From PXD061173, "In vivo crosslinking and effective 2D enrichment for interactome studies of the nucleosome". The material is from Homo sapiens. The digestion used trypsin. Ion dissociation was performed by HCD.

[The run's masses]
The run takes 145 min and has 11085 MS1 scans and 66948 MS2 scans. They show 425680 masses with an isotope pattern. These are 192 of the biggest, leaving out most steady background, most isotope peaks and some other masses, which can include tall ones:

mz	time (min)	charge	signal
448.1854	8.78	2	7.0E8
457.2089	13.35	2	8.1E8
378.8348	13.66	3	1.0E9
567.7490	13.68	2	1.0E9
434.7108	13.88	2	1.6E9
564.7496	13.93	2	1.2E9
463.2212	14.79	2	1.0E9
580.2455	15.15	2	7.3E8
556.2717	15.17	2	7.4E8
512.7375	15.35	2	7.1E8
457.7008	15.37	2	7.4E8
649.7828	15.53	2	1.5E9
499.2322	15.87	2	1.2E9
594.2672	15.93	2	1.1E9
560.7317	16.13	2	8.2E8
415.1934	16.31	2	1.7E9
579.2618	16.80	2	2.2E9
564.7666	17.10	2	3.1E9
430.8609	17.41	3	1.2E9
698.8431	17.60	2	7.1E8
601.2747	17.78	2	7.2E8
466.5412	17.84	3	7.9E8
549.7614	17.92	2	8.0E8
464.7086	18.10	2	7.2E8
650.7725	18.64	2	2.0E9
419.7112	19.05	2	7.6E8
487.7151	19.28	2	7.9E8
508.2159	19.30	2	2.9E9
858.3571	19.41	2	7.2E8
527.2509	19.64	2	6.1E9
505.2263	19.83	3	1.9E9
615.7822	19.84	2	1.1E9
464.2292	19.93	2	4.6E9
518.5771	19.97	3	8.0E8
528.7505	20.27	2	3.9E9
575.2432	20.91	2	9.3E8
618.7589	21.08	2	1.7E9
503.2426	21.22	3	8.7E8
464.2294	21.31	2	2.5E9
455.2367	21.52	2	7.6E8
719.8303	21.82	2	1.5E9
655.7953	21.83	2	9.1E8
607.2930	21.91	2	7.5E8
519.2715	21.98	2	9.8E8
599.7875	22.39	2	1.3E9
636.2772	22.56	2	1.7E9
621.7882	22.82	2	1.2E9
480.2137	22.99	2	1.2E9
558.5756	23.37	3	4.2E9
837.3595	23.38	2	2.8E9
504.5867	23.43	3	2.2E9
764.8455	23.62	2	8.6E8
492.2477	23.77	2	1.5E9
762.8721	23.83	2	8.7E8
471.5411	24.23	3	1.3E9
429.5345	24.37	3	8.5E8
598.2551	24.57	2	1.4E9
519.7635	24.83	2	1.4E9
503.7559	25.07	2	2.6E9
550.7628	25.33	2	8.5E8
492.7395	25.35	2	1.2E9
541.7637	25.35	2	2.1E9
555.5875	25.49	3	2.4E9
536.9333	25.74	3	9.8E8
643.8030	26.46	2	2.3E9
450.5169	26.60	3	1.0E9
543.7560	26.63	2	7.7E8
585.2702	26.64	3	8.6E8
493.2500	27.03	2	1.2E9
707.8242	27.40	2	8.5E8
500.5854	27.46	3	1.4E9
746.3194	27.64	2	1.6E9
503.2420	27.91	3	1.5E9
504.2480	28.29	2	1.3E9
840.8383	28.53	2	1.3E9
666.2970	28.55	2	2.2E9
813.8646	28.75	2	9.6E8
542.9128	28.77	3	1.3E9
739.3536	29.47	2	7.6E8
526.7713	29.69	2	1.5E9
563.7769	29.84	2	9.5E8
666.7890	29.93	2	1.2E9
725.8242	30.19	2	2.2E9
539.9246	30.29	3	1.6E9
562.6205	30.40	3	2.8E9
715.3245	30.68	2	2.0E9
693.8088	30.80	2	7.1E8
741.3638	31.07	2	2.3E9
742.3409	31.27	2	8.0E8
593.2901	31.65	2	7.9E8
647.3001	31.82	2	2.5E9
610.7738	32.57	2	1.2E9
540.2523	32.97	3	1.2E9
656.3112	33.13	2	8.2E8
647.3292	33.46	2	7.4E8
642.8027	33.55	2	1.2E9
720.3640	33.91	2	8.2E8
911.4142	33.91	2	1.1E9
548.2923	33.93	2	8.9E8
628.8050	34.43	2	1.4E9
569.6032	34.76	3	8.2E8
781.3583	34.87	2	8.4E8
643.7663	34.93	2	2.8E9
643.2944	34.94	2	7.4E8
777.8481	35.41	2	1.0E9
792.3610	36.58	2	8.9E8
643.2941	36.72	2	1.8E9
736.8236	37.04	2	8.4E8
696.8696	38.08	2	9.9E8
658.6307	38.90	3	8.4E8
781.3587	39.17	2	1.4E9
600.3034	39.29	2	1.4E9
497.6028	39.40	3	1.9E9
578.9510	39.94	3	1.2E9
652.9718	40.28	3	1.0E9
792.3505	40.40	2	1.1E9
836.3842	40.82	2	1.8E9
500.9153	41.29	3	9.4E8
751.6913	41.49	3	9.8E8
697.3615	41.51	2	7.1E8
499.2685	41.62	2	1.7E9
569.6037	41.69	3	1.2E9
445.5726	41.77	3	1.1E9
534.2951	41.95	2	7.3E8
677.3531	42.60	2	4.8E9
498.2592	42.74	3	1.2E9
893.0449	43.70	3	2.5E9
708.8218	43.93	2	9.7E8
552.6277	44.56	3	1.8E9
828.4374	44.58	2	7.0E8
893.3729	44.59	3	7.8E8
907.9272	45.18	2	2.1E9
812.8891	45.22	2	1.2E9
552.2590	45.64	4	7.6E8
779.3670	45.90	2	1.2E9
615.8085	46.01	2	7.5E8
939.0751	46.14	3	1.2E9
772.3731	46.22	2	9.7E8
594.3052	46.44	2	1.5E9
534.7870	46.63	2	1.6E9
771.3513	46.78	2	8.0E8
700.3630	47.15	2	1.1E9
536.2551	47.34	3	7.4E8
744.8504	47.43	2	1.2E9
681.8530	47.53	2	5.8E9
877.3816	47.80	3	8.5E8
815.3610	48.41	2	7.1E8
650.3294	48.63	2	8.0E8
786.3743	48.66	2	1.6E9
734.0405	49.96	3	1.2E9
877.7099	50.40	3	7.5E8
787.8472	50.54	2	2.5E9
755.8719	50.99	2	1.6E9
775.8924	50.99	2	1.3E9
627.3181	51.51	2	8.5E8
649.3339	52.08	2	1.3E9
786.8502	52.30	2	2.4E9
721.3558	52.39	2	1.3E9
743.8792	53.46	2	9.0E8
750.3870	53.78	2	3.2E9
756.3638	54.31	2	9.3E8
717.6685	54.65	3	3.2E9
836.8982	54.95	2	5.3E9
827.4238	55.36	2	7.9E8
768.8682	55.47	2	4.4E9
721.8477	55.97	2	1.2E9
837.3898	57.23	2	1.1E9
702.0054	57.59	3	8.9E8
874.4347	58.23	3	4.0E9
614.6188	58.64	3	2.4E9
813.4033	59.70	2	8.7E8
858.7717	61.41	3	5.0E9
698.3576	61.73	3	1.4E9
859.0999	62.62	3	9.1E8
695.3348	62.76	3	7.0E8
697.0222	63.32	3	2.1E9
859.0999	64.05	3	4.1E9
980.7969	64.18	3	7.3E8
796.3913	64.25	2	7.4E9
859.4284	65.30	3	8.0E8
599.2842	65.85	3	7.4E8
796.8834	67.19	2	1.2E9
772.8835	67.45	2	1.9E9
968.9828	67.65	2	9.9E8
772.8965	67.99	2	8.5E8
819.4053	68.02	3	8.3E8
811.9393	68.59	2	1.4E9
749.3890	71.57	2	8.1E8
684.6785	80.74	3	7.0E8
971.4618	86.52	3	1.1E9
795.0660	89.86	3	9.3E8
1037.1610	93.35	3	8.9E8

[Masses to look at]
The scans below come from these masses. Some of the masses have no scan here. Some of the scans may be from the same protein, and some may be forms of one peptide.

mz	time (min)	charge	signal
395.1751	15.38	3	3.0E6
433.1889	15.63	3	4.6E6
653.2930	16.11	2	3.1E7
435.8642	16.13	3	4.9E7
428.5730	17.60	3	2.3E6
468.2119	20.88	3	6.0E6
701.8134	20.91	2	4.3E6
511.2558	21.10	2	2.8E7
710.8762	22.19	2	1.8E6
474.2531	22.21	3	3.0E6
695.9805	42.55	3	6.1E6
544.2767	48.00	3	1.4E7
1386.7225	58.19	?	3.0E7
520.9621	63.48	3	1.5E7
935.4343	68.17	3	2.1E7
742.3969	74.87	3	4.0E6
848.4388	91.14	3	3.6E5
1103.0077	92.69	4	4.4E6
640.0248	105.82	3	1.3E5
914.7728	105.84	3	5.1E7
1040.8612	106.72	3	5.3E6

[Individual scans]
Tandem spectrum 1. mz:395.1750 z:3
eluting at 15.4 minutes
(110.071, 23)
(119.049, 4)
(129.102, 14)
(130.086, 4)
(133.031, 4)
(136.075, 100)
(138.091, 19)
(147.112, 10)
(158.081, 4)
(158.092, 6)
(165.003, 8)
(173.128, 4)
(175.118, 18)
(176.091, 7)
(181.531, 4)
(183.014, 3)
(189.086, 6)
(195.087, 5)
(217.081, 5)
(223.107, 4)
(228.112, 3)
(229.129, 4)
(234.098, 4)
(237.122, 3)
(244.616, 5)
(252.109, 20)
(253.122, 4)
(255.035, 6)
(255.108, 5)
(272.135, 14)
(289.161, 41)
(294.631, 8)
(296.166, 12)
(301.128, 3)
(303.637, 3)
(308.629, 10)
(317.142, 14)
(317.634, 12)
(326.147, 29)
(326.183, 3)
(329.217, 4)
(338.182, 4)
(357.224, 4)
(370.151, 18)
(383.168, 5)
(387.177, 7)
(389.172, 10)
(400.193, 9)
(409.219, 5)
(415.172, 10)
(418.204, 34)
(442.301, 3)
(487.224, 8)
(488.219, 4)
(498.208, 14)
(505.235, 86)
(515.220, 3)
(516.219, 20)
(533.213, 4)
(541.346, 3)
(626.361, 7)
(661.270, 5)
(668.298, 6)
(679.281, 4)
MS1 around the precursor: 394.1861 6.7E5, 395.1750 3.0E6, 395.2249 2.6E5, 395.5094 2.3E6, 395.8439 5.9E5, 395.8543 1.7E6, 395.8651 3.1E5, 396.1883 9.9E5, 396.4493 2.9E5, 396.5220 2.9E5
Matched peaks: [(175.118, "y1 +R"), (289.161, "y2 +N"), (418.204, "y3 +E"), (505.235, "y4 +S"), (253.122, "y4^2"), (668.298, "y5 +Y"), (252.109, "b3 +GGH"), (415.172, "b4 +Y"), (516.219, "b5 +T"), (679.281, "b6 +Y"), (158.092, "y1-NH3"), (272.135, "y2-NH3"), (400.193, "y3-H2O"), (487.224, "y4-H2O"), (234.098, "b3-H2O"), (498.208, "b5-H2O"), (661.270, "b6-H2O"), (387.177, "a4"), (389.172, "parent-H2O^3"), (189.086, "internal SE-CO"), (195.087, "internal GH"), (217.081, "internal SE"), (301.128, "internal HY"), (110.071, "imm(H)"), (136.075, "imm(Y)")]
Ranking: {"GGHYTYSENR": "99%"}

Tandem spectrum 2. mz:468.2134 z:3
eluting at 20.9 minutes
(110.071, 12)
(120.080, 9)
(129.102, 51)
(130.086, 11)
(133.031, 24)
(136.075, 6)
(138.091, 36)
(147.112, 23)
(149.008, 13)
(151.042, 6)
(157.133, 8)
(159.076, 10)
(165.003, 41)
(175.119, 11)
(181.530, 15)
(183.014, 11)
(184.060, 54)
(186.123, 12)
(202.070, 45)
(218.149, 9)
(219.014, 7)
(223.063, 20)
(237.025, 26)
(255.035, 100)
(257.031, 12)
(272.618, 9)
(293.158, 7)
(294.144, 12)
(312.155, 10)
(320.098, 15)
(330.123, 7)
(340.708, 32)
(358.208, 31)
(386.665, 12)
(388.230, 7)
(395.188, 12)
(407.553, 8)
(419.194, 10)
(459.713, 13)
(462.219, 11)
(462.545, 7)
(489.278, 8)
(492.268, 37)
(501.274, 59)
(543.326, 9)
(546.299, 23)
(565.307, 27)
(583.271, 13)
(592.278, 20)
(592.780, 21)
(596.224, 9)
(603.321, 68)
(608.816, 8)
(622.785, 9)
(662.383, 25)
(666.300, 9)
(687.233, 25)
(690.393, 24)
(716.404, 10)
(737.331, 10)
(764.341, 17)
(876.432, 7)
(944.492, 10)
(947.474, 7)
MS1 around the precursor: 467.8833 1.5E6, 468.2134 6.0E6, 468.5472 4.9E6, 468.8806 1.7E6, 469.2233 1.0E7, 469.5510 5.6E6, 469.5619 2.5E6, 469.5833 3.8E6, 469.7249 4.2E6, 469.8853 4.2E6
Matched peaks: [(175.119, "y1 +R"), (388.230, "y3 +NV"), (489.278, "y4 +T"), (546.299, "y5 +G"), (603.321, "y6 +G"), (716.404, "y7 +I"), (876.432, "y8 +C[Carbamidomethyl]"), (947.474, "y9 +A"), (622.785, "y11^2 +C[Carbamidomethyl]H"), (666.300, "y12^2 +S"), (159.076, "b2 +AS"), (687.233, "b6"), (293.158, "y6-H2O^2"), (110.071, "imm(H)")]
Ranking: {"ASC[Carbamidomethyl]HAC[Carbamidomethyl]IGGTNVR": "99%"}

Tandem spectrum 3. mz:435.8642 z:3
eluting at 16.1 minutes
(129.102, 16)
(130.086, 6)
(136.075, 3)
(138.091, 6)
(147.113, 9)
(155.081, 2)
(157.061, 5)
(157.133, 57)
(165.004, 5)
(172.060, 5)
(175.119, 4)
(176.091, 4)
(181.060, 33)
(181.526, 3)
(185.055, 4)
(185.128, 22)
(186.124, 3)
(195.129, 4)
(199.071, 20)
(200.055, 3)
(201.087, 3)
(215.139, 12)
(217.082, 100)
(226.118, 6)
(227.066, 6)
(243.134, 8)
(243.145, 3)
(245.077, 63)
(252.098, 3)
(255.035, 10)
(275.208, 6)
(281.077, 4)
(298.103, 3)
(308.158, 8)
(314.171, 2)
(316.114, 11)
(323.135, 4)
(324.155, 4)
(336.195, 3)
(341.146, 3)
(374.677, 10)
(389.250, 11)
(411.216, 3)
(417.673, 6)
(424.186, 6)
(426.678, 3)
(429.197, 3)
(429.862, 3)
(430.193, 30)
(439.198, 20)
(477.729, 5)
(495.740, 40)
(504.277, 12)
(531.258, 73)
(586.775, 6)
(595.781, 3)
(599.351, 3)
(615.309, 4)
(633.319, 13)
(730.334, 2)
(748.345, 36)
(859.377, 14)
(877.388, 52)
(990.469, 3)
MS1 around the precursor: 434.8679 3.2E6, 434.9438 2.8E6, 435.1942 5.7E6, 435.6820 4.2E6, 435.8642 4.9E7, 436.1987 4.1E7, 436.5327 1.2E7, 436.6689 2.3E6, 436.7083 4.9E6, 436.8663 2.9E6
Matched peaks: [(147.113, "y1 +K"), (275.208, "y2 +K"), (389.250, "y3 +N"), (195.129, "y3^2"), (504.277, "y4 +D"), (633.319, "y5 +E"), (748.345, "y6 +D"), (374.677, "y6^2"), (877.388, "y7 +E"), (439.198, "y7^2"), (990.469, "y8 +L"), (495.740, "y8^2"), (531.258, "y9^2 +A"), (595.781, "y10^2 +E"), (245.077, "b2 +DE"), (316.114, "b3 +A"), (429.197, "b4 +L"), (129.102, "y1-H2O"), (130.086, "y1-NH3"), (615.309, "y5-H2O"), (308.158, "y5-H2O^2"), (730.334, "y6-H2O"), (859.377, "y7-H2O"), (586.775, "y10-H2O^2"), (227.066, "b2-H2O"), (298.103, "b3-H2O"), (217.082, "a2"), (429.862, "parent-H2O^3"), (430.193, "parent-NH3^3"), (157.133, "internal AL-CO"), (185.128, "internal AL"), (201.087, "internal EA"), (215.139, "internal LE-CO"), (243.134, "internal LE"), (243.145, "internal NK"), (314.171, "internal EAL")]
Ranking: {"DEALEDEDNKK": "99%"}

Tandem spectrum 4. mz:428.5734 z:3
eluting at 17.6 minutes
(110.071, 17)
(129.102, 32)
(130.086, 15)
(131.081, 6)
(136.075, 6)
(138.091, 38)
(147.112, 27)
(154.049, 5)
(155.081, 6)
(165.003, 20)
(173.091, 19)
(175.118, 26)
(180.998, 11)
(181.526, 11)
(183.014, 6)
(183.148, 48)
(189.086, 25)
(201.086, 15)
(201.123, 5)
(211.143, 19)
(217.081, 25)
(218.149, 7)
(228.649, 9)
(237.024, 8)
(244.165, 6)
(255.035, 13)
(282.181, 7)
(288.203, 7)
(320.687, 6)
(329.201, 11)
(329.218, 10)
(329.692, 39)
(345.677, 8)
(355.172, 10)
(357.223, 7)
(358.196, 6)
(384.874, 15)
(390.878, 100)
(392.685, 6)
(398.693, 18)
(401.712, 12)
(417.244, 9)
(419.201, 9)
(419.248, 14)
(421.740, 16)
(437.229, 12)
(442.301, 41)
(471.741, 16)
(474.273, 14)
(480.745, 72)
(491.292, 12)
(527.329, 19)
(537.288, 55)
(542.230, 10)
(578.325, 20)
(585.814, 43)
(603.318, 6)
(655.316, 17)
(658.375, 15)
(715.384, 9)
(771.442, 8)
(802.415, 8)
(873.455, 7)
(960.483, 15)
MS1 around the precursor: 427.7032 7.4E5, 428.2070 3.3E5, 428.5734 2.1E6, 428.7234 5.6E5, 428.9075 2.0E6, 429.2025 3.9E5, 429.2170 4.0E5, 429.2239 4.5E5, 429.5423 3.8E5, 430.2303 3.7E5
Matched peaks: [(175.118, "y1 +R"), (491.292, "y4 +SKT"), (578.325, "y5 +S"), (715.384, "y6 +H"), (358.196, "y6^2"), (802.415, "y7 +S"), (401.712, "y7^2"), (873.455, "y8 +A"), (437.229, "y8^2"), (960.483, "y9 +S"), (480.745, "y9^2"), (537.288, "y10^2 +I"), (585.814, "y11^2 +P"), (390.878, "y11^3"), (211.143, "b2 +LP"), (471.741, "y9-H2O^2"), (183.148, "a2"), (110.071, "imm(H)")]
Ranking: {"LPISASHSSKTR": "99%"}

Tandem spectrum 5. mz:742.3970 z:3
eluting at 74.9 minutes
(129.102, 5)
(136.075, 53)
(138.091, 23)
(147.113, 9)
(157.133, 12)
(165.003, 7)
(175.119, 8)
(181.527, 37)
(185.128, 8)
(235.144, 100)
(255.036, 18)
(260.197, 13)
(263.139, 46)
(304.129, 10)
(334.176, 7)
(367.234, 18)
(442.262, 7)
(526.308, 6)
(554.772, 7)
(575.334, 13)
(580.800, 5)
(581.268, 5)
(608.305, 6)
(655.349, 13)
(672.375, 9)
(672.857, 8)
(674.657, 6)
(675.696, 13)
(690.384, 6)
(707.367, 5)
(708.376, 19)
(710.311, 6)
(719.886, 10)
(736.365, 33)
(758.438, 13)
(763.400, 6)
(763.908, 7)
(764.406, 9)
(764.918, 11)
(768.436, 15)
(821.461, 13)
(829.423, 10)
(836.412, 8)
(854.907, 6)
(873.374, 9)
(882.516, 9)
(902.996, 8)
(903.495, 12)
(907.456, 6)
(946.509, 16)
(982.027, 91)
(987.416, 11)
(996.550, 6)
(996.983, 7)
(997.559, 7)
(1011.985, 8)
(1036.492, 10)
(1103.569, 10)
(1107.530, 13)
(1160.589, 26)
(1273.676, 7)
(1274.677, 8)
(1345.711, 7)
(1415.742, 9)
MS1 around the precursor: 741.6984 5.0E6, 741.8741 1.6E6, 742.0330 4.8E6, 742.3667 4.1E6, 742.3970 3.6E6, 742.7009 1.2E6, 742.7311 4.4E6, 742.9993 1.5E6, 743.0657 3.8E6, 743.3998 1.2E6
Matched peaks: [(147.113, "y1 +K"), (260.197, "y2 +I"), (758.438, "y7"), (1103.569, "y11"), (1160.589, "y12 +G"), (580.800, "y12^2"), (1273.676, "y13 +L"), (672.857, "y14^2 +A"), (1415.742, "y15 +A"), (708.376, "y15^2"), (764.918, "y16^2 +L"), (821.461, "y17^2 +L"), (902.996, "y18^2 +Y"), (946.509, "y19^2 +S"), (982.027, "y20^2 +A"), (263.139, "b2 +YV"), (334.176, "b3 +A"), (129.102, "y1-H2O"), (235.144, "a2"), (157.133, "internal LA-CO"), (185.128, "internal LA"), (136.075, "imm(Y)"), (903.495, "y18^2+i"), (1274.677, "y13+i")]
Ranking: {"YVASYLLAALGGNSSPSAKDIK": "99%"}

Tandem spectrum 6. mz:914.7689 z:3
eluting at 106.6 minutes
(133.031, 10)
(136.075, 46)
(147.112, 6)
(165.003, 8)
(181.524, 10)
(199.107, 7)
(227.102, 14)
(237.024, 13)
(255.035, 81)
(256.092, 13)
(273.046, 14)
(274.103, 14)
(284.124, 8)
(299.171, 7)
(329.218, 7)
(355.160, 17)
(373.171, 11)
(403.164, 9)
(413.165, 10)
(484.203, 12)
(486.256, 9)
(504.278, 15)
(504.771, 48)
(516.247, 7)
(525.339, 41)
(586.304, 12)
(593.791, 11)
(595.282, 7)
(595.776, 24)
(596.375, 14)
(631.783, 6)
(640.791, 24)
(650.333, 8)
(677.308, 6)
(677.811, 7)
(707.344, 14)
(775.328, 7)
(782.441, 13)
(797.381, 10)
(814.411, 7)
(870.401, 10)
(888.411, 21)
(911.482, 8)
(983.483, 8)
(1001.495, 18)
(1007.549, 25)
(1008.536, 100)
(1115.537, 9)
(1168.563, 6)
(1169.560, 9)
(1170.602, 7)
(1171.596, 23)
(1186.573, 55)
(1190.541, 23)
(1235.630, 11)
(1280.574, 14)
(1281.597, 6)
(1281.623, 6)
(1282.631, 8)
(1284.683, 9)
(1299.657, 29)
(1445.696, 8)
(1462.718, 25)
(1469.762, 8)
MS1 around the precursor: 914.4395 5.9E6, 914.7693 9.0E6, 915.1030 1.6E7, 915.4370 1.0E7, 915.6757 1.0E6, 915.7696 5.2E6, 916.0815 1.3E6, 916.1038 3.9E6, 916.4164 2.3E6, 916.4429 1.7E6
Matched peaks: [(1280.574, "y12"), (274.103, "b3 +SGE"), (782.441, "b8"), (1170.602, "b12"), (1299.657, "b13 +E"), (650.333, "b13^2"), (1462.718, "b14 +Y"), (227.102, "y2-H2O"), (256.092, "b3-H2O"), (1282.631, "b13-NH3"), (1445.696, "b14-NH3"), (136.075, "imm(Y)")]
Ranking: {"SGEKPLLGGSLMEYAILS[Phospho]AIAAMNEP": "60%"}

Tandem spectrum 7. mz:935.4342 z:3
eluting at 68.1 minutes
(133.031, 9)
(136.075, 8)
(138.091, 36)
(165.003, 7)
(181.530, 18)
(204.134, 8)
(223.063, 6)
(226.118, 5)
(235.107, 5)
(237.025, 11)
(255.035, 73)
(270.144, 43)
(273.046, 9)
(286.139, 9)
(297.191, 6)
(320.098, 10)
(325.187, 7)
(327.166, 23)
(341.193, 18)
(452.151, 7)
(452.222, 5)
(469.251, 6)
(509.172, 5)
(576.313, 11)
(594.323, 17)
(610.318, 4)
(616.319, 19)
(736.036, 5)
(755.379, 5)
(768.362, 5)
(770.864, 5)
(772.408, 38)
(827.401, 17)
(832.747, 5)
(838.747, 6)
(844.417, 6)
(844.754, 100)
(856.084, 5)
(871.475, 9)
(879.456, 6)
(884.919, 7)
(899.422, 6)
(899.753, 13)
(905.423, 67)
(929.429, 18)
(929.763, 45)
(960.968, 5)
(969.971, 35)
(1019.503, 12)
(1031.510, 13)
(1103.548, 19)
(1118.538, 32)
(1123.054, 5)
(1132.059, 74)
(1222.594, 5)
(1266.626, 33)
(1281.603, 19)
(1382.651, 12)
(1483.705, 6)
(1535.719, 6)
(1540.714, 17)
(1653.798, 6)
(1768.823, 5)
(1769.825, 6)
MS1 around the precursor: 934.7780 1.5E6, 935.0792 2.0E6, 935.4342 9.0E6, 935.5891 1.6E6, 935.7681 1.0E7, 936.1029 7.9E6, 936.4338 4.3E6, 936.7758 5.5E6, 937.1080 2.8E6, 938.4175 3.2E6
Matched peaks: [(204.134, "y2 +GK"), (341.193, "y3 +H"), (469.251, "y4 +Q"), (616.319, "y5 +F"), (772.408, "y7 +GV"), (871.475, "y8 +V"), (1031.510, "y9 +C[Carbamidomethyl]"), (1118.538, "y10 +S"), (1281.603, "y11 +Y"), (1382.651, "y12 +T"), (1483.705, "y13 +T"), (1540.714, "y14 +G"), (770.864, "y14^2"), (1653.798, "y15 +L"), (827.401, "y15^2"), (1768.823, "y16 +D"), (884.919, "y16^2"), (969.971, "y18^2 +GI"), (452.222, "y4-NH3"), (755.379, "y7-NH3"), (960.968, "y18-H2O^2"), (327.166, "b7-H3PO4^2"), (226.118, "internal GPA"), (286.139, "internal GID"), (136.075, "imm(Y)"), (1769.825, "y16+i")]
Ranking: {"MS[Phospho]ARGPAIGIDLGTTYSC[Carbamidomethyl]VGVFQHGK at M+2": "90%"}

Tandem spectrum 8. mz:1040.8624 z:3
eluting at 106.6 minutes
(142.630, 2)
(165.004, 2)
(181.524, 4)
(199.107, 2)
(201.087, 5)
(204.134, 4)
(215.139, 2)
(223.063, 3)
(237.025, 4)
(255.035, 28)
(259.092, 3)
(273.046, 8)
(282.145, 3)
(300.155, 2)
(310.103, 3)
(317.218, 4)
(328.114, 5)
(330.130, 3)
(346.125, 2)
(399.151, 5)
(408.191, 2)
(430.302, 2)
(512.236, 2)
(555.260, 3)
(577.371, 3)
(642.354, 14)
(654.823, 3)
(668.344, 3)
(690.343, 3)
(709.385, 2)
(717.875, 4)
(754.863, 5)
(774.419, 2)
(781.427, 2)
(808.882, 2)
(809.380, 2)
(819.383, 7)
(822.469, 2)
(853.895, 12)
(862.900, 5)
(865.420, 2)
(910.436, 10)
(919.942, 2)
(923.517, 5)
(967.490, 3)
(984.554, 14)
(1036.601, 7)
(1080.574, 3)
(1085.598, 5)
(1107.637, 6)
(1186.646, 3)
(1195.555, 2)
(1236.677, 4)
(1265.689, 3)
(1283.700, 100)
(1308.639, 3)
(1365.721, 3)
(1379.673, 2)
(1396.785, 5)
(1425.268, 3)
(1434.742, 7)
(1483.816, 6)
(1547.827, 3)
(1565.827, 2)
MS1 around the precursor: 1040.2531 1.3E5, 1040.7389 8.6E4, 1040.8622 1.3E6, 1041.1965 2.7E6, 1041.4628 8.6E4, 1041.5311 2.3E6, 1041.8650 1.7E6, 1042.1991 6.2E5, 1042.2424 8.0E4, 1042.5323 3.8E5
Matched peaks: [(204.134, "y2 +GK"), (317.218, "y3 +L"), (430.302, "y4 +L"), (1283.700, "y11"), (642.354, "y11^2"), (1396.785, "y12 +L"), (1265.689, "y11-H2O"), (853.895, "b14-NH3^2"), (910.436, "b15-NH3^2")]
Ranking: {"S[Phospho]LVQNNC[Carbamidomethyl]LSRPNIFLC[Carbamidomethyl]PEIEPKLLGK at M+1": "35%", "SLVQNNC[Carbamidomethyl]LS[Phospho]RPNIFLC[Carbamidomethyl]PEIEPKLLGK at M+1": "15%"}
The peaks do not settle the modification site.

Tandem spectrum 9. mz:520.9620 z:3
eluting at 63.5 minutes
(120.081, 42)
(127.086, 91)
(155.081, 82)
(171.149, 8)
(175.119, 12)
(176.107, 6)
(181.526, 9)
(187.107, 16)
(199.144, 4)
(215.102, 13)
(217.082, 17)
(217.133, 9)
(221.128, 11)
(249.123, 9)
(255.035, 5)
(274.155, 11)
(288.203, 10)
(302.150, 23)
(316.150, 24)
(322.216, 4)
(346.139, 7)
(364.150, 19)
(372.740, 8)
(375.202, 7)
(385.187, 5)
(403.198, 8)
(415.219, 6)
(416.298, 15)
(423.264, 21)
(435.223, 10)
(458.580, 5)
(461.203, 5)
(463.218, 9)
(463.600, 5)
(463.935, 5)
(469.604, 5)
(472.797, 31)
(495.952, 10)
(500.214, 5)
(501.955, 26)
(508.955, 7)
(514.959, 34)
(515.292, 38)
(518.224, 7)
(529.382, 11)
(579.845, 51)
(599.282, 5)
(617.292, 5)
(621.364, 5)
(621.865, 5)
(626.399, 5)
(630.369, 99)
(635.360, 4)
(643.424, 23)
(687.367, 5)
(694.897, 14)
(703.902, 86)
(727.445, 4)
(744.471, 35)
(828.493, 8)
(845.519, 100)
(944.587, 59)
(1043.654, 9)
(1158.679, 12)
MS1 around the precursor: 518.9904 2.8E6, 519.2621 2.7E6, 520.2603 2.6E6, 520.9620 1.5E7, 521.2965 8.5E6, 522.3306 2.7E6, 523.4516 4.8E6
Matched peaks: [(175.119, "y1 +R"), (288.203, "y2 +L"), (416.298, "y3 +K"), (529.382, "y4 +L"), (643.424, "y5 +N"), (322.216, "y5^2"), (744.471, "y6 +T"), (372.740, "y6^2"), (845.519, "y7 +T"), (423.264, "y7^2"), (944.587, "y8 +V"), (472.797, "y8^2"), (1043.654, "y9 +V"), (1158.679, "y10 +D"), (579.845, "y10^2"), (630.369, "y11^2 +T"), (703.902, "y12^2 +F"), (469.604, "y12^3"), (501.955, "y13^3 +P"), (155.081, "b2 +GP"), (302.150, "b3 +F"), (403.198, "b4 +T"), (518.224, "b5 +D"), (617.292, "b6 +V"), (626.399, "y5-NH3"), (727.445, "y6-NH3"), (828.493, "y7-NH3"), (621.364, "y11-H2O^2"), (694.897, "y12-H2O^2"), (385.187, "b4-H2O"), (500.214, "b5-H2O"), (599.282, "b6-H2O"), (127.086, "a2"), (274.155, "a3"), (375.202, "a4"), (514.959, "parent-H2O^3"), (515.292, "parent-NH3^3"), (171.149, "internal VV-CO"), (187.107, "internal DV-CO"), (199.144, "internal VV"), (215.102, "internal DV"), (217.082, "internal TD"), (221.128, "internal FT-CO"), (249.123, "internal FT"), (316.150, "internal TDV"), (346.139, "internal FTD-H2O"), (364.150, "internal FTD"), (415.219, "internal TDVV"), (461.203, "internal PFTD"), (463.218, "internal FTDV"), (120.081, "imm(F)"), (621.865, "y11-H2O^2+i")]
Ranking: {"GPFTDVVTTNLKLR": "99%"}

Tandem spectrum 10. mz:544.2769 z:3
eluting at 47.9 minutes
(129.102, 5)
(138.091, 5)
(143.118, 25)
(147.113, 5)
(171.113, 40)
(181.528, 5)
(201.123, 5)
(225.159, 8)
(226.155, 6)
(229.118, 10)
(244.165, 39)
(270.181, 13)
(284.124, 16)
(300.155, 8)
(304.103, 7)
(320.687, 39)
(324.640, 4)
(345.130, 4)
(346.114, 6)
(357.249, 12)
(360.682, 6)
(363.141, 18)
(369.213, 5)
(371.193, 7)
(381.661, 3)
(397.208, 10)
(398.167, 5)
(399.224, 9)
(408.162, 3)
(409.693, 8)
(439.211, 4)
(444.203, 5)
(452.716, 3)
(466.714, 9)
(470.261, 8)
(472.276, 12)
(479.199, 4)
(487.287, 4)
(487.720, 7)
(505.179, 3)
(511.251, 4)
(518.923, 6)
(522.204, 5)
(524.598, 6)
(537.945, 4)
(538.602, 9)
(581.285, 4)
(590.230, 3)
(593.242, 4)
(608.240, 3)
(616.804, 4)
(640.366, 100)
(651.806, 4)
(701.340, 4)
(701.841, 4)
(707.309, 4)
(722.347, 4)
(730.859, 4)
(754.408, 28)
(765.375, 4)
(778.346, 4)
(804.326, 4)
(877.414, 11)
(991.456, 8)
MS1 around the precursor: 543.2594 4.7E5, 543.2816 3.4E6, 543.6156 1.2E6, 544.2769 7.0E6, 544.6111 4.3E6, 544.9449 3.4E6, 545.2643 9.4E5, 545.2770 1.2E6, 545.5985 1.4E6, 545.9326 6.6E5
Matched peaks: [(147.113, "y1 +K"), (244.165, "y2 +P"), (778.346, "y7"), (877.414, "y8 +V"), (439.211, "y8^2"), (991.456, "y9 +N"), (581.285, "y11^2 +GL"), (470.261, "b4"), (640.366, "b6 +GL"), (754.408, "b7 +N"), (129.102, "y1-H2O"), (226.155, "y2-H2O"), (487.720, "y9-NH3^2"), (538.602, "parent-NH3^3"), (300.155, "internal EIG"), (398.167, "internal DGQP")]
Ranking: {"LNEIGLNVSM[Oxidation]DGQPK": "75%"}

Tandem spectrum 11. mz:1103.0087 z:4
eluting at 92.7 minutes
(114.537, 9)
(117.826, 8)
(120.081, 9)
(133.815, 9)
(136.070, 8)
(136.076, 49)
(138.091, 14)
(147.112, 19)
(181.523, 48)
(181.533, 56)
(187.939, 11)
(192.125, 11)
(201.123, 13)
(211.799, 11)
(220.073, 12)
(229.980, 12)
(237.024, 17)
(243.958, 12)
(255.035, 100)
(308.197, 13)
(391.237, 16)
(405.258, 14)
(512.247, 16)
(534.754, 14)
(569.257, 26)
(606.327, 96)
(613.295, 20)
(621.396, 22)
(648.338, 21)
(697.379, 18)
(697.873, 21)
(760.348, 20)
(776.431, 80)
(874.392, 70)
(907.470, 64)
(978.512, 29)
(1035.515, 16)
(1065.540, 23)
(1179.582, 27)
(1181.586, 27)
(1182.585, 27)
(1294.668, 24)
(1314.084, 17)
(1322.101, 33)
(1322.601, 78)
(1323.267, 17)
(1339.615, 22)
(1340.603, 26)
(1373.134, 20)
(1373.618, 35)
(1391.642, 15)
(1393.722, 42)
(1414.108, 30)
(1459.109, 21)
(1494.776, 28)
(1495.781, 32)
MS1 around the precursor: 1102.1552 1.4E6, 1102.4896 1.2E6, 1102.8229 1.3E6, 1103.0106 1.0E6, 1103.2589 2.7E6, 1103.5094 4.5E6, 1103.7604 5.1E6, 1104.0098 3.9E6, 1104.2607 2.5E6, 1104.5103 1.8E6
Matched peaks: [(147.112, "y1 +K"), (760.348, "b7"), (874.392, "b8 +N"), (1181.586, "b11 +PPL"), (1294.668, "b12 +L"), (1393.722, "b13 +V"), (1494.776, "b14 +T"), (534.754, "y9-NH3^2"), (1373.618, "y12-NH3"), (613.295, "b6-H2O"), (308.197, "internal PPL"), (512.247, "internal PSQQA"), (569.257, "internal PDLEN"), (621.396, "internal PPLLVT"), (120.081, "imm(F)"), (136.076, "imm(Y)"), (1182.585, "b11+i"), (1495.781, "b14+i")]
Ranking: {"AAYPDLENPPLLVTPSQQAKFGDYQC[Carbamidomethyl]NSAM[Oxidation]GIS[Phospho]QMLKTK at M+1": "10%", "AAYPDLENPPLLVTPS[Phospho]QQAKFGDYQC[Carbamidomethyl]N[Deamidated]SAM[Oxidation]GISQMLKTK": "10%", "AAYPDLENPPLLVTPSQQAKFGDY[Phospho]QC[Carbamidomethyl]NSAM[Oxidation]GISQMLKTK at M+1": "5%", "AAYPDLENPPLLVTPSQQAKFGDYQC[Carbamidomethyl]NSAM[Oxidation]GISQMLKT[Phospho]K at M+1": "5%"}

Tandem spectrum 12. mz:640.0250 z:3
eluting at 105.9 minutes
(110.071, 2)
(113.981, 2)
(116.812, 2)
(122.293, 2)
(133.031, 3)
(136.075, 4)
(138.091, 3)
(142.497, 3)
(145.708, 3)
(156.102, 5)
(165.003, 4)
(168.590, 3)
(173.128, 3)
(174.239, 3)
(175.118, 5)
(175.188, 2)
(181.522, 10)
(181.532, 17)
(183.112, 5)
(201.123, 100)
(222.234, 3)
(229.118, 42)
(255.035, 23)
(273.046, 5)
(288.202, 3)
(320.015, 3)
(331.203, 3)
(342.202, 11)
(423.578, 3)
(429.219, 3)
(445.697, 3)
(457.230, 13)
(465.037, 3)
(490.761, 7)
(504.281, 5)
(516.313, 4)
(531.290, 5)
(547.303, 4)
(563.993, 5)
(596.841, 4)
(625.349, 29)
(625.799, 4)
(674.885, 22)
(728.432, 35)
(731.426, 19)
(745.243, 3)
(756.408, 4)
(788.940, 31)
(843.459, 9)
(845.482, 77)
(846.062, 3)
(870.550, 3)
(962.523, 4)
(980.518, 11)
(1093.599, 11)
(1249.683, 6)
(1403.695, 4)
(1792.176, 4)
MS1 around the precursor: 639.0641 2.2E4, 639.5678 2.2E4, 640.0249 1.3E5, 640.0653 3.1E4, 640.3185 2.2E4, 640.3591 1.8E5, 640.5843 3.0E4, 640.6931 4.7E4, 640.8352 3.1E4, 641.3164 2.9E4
Matched peaks: [(175.118, "y1 +R"), (288.202, "y2 +L"), (728.432, "y6"), (843.459, "y7 +D"), (980.518, "y8 +H"), (490.761, "y8^2"), (1093.599, "y9 +L"), (547.303, "y9^2"), (596.841, "y10^2 +V"), (1249.683, "y11 +G"), (625.349, "y11^2"), (674.885, "y12^2 +V"), (731.426, "y13^2 +L"), (788.940, "y14^2 +D"), (845.482, "y15^2 +L"), (563.993, "y15^3"), (229.118, "b2 +DI"), (342.202, "b3 +L"), (457.230, "b4 +D"), (201.123, "a2"), (110.071, "imm(H)")]
Ranking: {"DILDLVGVLHDPETLLR": "99%"}

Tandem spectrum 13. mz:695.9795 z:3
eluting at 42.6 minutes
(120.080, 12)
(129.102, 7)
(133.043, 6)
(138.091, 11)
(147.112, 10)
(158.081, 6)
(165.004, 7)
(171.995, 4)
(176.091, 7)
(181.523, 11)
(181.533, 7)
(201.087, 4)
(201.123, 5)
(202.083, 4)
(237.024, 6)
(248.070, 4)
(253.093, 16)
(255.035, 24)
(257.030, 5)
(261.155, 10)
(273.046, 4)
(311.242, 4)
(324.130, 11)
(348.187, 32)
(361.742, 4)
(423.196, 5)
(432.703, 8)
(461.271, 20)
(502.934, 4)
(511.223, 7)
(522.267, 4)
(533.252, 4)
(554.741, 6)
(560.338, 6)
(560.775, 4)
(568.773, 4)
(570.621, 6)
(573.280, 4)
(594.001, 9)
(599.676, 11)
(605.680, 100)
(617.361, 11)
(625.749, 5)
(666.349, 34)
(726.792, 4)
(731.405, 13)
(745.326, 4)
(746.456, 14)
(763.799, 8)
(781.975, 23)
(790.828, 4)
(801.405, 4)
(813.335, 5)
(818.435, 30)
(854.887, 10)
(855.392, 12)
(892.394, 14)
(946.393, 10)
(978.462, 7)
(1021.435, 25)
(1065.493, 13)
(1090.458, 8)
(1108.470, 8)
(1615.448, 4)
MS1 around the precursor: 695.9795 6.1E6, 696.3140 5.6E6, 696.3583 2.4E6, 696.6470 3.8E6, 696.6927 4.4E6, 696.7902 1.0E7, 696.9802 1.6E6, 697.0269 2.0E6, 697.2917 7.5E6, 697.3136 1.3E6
Matched peaks: [(147.112, "y1 +K"), (261.155, "y2 +N"), (348.187, "y3 +S"), (461.271, "y4 +I"), (560.338, "y5 +V"), (617.361, "y6 +G"), (731.405, "y7 +N"), (818.435, "y8 +S"), (978.462, "y9 +C[Carbamidomethyl]"), (1065.493, "y10 +S"), (533.252, "y10^2"), (745.326, "b8"), (892.394, "b9 +F"), (1021.435, "b10 +E"), (511.223, "b10^2"), (1108.470, "b11 +S"), (554.741, "b11^2"), (763.799, "b15^2"), (813.335, "b16^2 +V"), (129.102, "y1-H2O"), (801.405, "y8-NH3"), (1090.458, "b11-H2O"), (625.749, "b12-H2O^2"), (120.080, "imm(F)"), (133.043, "imm(C(cam))")]
Ranking: {"GSTAHFSGFESC[Carbamidomethyl]SNGVISNK": "99%"}

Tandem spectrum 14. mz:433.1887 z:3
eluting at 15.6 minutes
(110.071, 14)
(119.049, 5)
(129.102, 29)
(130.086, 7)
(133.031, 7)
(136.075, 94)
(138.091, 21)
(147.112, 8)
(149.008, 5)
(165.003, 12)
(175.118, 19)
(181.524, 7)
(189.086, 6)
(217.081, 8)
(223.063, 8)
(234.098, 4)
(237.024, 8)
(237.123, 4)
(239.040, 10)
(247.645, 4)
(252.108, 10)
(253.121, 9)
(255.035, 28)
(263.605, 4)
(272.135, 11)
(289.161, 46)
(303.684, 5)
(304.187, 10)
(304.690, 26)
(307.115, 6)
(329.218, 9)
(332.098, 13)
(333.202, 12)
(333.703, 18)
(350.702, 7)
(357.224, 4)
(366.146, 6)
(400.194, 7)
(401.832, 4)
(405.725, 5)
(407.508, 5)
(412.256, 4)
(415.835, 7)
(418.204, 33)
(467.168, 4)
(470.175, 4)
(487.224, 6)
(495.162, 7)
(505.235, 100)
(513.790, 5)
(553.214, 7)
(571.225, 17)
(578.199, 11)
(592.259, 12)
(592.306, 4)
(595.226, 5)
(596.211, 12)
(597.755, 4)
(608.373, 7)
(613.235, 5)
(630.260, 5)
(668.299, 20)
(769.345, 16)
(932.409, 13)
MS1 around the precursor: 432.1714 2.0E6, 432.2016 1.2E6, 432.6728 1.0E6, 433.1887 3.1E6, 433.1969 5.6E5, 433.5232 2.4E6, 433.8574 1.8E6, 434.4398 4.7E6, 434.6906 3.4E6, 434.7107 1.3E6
Against scan 1, this peptide measures about 114.04 Da heavier. Shared peaks include that scan's y1, y2, y3, y4, y4^2 and y5. Shifted by that mass: scan 1's b5 to 630.260 (b6 here).
Matched peaks: [(175.118, "y1 +R"), (289.161, "y2 +N"), (418.204, "y3 +E"), (505.235, "y4 +S"), (253.121, "y4^2"), (668.299, "y5 +Y"), (769.345, "y6 +T"), (932.409, "y7 +Y"), (592.259, "y10^2 +GGH"), (630.260, "b6"), (272.135, "y2-NH3"), (400.194, "y3-H2O"), (487.224, "y4-H2O"), (613.235, "b6-NH3"), (553.214, "b10-H2O^2"), (189.086, "internal SE-CO"), (217.081, "internal SE"), (252.108, "internal GGH"), (110.071, "imm(H)"), (136.075, "imm(Y)")]
Ranking: {"NGGHYTYSENR": "99%"}

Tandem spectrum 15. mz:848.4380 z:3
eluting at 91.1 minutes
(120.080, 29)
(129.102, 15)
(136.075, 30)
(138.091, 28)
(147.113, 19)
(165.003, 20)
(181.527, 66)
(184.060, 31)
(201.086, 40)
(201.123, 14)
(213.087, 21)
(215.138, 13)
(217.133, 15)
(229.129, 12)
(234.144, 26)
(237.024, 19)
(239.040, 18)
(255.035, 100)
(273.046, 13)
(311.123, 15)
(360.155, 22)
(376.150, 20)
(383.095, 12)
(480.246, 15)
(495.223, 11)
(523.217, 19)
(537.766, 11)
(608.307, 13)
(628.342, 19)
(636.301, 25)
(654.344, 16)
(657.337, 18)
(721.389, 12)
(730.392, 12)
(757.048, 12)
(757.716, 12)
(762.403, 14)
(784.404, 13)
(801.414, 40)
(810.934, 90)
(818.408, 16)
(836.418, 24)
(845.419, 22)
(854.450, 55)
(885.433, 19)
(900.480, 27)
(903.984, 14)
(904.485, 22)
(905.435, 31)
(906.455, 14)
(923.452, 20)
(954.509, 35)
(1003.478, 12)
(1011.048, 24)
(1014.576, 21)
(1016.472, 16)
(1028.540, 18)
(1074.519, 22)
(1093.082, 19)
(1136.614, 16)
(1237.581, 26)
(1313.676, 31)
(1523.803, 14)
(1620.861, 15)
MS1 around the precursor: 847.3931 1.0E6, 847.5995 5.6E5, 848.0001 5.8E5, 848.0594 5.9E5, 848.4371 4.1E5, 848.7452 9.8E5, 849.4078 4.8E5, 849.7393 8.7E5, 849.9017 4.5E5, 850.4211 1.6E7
Matched peaks: [(147.113, "y1 +K"), (234.144, "y2 +S"), (654.344, "y5 +YKE"), (801.414, "y6 +F"), (900.480, "y7 +V"), (1028.540, "y8 +Q"), (1313.676, "y11 +GDL"), (657.337, "y11^2"), (1523.803, "y13 +PI"), (762.403, "y13^2"), (1620.861, "y14 +P"), (810.934, "y14^2"), (854.450, "y15^2 +S"), (903.984, "y16^2 +V"), (954.509, "y17^2 +T"), (1011.048, "y18^2 +L"), (360.155, "b3 +FPD"), (523.217, "b4 +Y"), (636.301, "b5 +L"), (836.418, "b7 +TV"), (923.452, "b8 +S"), (129.102, "y1-H2O"), (818.408, "b7-H2O"), (905.435, "b8-H2O"), (217.133, "a2"), (495.223, "a4"), (608.307, "a5"), (201.123, "internal TV"), (213.087, "internal PD"), (215.138, "internal LT"), (376.150, "internal PDY"), (480.246, "internal PPIGD"), (120.080, "imm(F)"), (136.075, "imm(Y)"), (904.485, "y16^2+i")]
Ranking: {"FPDYLTVSPPIGDLQVFYKESK": "99%"}

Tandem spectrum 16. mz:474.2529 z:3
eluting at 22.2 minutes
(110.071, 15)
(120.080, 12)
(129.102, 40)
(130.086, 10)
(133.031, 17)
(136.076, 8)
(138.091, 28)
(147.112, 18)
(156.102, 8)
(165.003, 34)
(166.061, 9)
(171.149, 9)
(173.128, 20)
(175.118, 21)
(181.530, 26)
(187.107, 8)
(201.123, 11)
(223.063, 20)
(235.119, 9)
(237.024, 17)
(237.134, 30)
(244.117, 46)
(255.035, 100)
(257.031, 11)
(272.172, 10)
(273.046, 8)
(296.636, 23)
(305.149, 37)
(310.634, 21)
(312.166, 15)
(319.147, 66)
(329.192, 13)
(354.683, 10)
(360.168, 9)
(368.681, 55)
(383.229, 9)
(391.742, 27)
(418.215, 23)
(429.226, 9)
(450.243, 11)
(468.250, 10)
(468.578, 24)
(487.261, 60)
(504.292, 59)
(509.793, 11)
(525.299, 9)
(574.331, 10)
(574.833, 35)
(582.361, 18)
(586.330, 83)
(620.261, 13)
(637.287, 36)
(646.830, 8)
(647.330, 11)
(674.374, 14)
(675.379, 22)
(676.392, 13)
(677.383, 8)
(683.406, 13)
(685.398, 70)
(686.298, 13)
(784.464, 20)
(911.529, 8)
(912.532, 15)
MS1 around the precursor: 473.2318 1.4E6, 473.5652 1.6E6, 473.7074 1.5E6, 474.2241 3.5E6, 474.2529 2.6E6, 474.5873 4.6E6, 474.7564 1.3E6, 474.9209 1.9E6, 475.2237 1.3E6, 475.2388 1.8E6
Matched peaks: [(175.118, "y1 +R"), (329.192, "y3 +PG"), (487.261, "y5 +GT"), (586.330, "y6 +V"), (685.398, "y7 +V"), (784.464, "y8 +V"), (509.793, "y10^2 +PH"), (646.830, "y12^2 +NC[Carbamidomethyl]"), (637.287, "b5"), (319.147, "b5^2"), (368.681, "b6^2 +V"), (418.215, "b7^2 +V"), (312.166, "y3-NH3"), (620.261, "b5-NH3"), (310.634, "b5-NH3^2"), (360.168, "b6-NH3^2"), (468.250, "parent-H2O^3"), (468.578, "parent-NH3^3"), (110.071, "imm(H)"), (647.330, "y12^2+i")]
Ranking: {"KNC[Carbamidomethyl]PHVVVGTPGR": "99%"}

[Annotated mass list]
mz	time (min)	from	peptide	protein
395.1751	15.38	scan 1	GGHYTYSENR	PARK7
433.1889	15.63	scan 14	NGGHYTYSENR	PARK7
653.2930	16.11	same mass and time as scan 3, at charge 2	DEALEDEDNKK	EIF2S2
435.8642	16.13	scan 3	DEALEDEDNKK	EIF2S2
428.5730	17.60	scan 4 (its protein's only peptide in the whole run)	LPISASHSSKTR	NUP98 (rests on one peptide)
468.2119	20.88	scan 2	ASC[Carbamidomethyl]HAC[Carbamidomethyl]IGGTNVR	EIF4A1
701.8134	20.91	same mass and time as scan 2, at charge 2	ASC[Carbamidomethyl]HAC[Carbamidomethyl]IGGTNVR	EIF4A1
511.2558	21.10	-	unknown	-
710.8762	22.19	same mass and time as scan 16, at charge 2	KNC[Carbamidomethyl]PHVVVGTPGR	DDX39A
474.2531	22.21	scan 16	KNC[Carbamidomethyl]PHVVVGTPGR	DDX39A
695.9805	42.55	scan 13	GSTAHFSGFESC[Carbamidomethyl]SNGVISNK	RANBP9
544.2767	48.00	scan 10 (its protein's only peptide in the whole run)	LNEIGLNVSM[Oxidation]DGQPK (uncertain)	MAP4, if the peptide is right (rests on one peptide)
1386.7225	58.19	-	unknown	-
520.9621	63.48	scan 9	GPFTDVVTTNLKLR	VAPA
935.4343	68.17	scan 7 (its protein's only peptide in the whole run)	MS[Phospho]ARGPAIGIDLGTTYSC[Carbamidomethyl]VGVFQHGK at M+2	HSPA2 (rests on one peptide)
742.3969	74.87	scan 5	YVASYLLAALGGNSSPSAKDIK	RPLP2
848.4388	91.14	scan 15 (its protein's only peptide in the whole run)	FPDYLTVSPPIGDLQVFYKESK	RARS1 (rests on one peptide)
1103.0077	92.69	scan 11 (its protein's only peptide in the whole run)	AAYPDLENPPLLVTPSQQAKFGDYQC[Carbamidomethyl]NSAM[Oxidation]GIS[Phospho]QMLKTK at M+1 (only a guess)	RARS1, if the peptide is right (rests on one peptide)
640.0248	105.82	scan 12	DILDLVGVLHDPETLLR	HMBS
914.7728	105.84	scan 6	SGEKPLLGGSLMEYAILS[Phospho]AIAAMNEP (uncertain)	HP1BP3, if the peptide is right
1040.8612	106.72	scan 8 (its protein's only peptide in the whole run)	S[Phospho]LVQNNC[Carbamidomethyl]LSRPNIFLC[Carbamidomethyl]PEIEPKLLGK at M+1 (only a guess)	SMARCC2, if the peptide is right (rests on one peptide)

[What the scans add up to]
- Scans 1 and 14: 2 peptides of Parkinson disease protein 7 (PARK7, Q99497). These scans cover residues 135-145 of its 189 residues.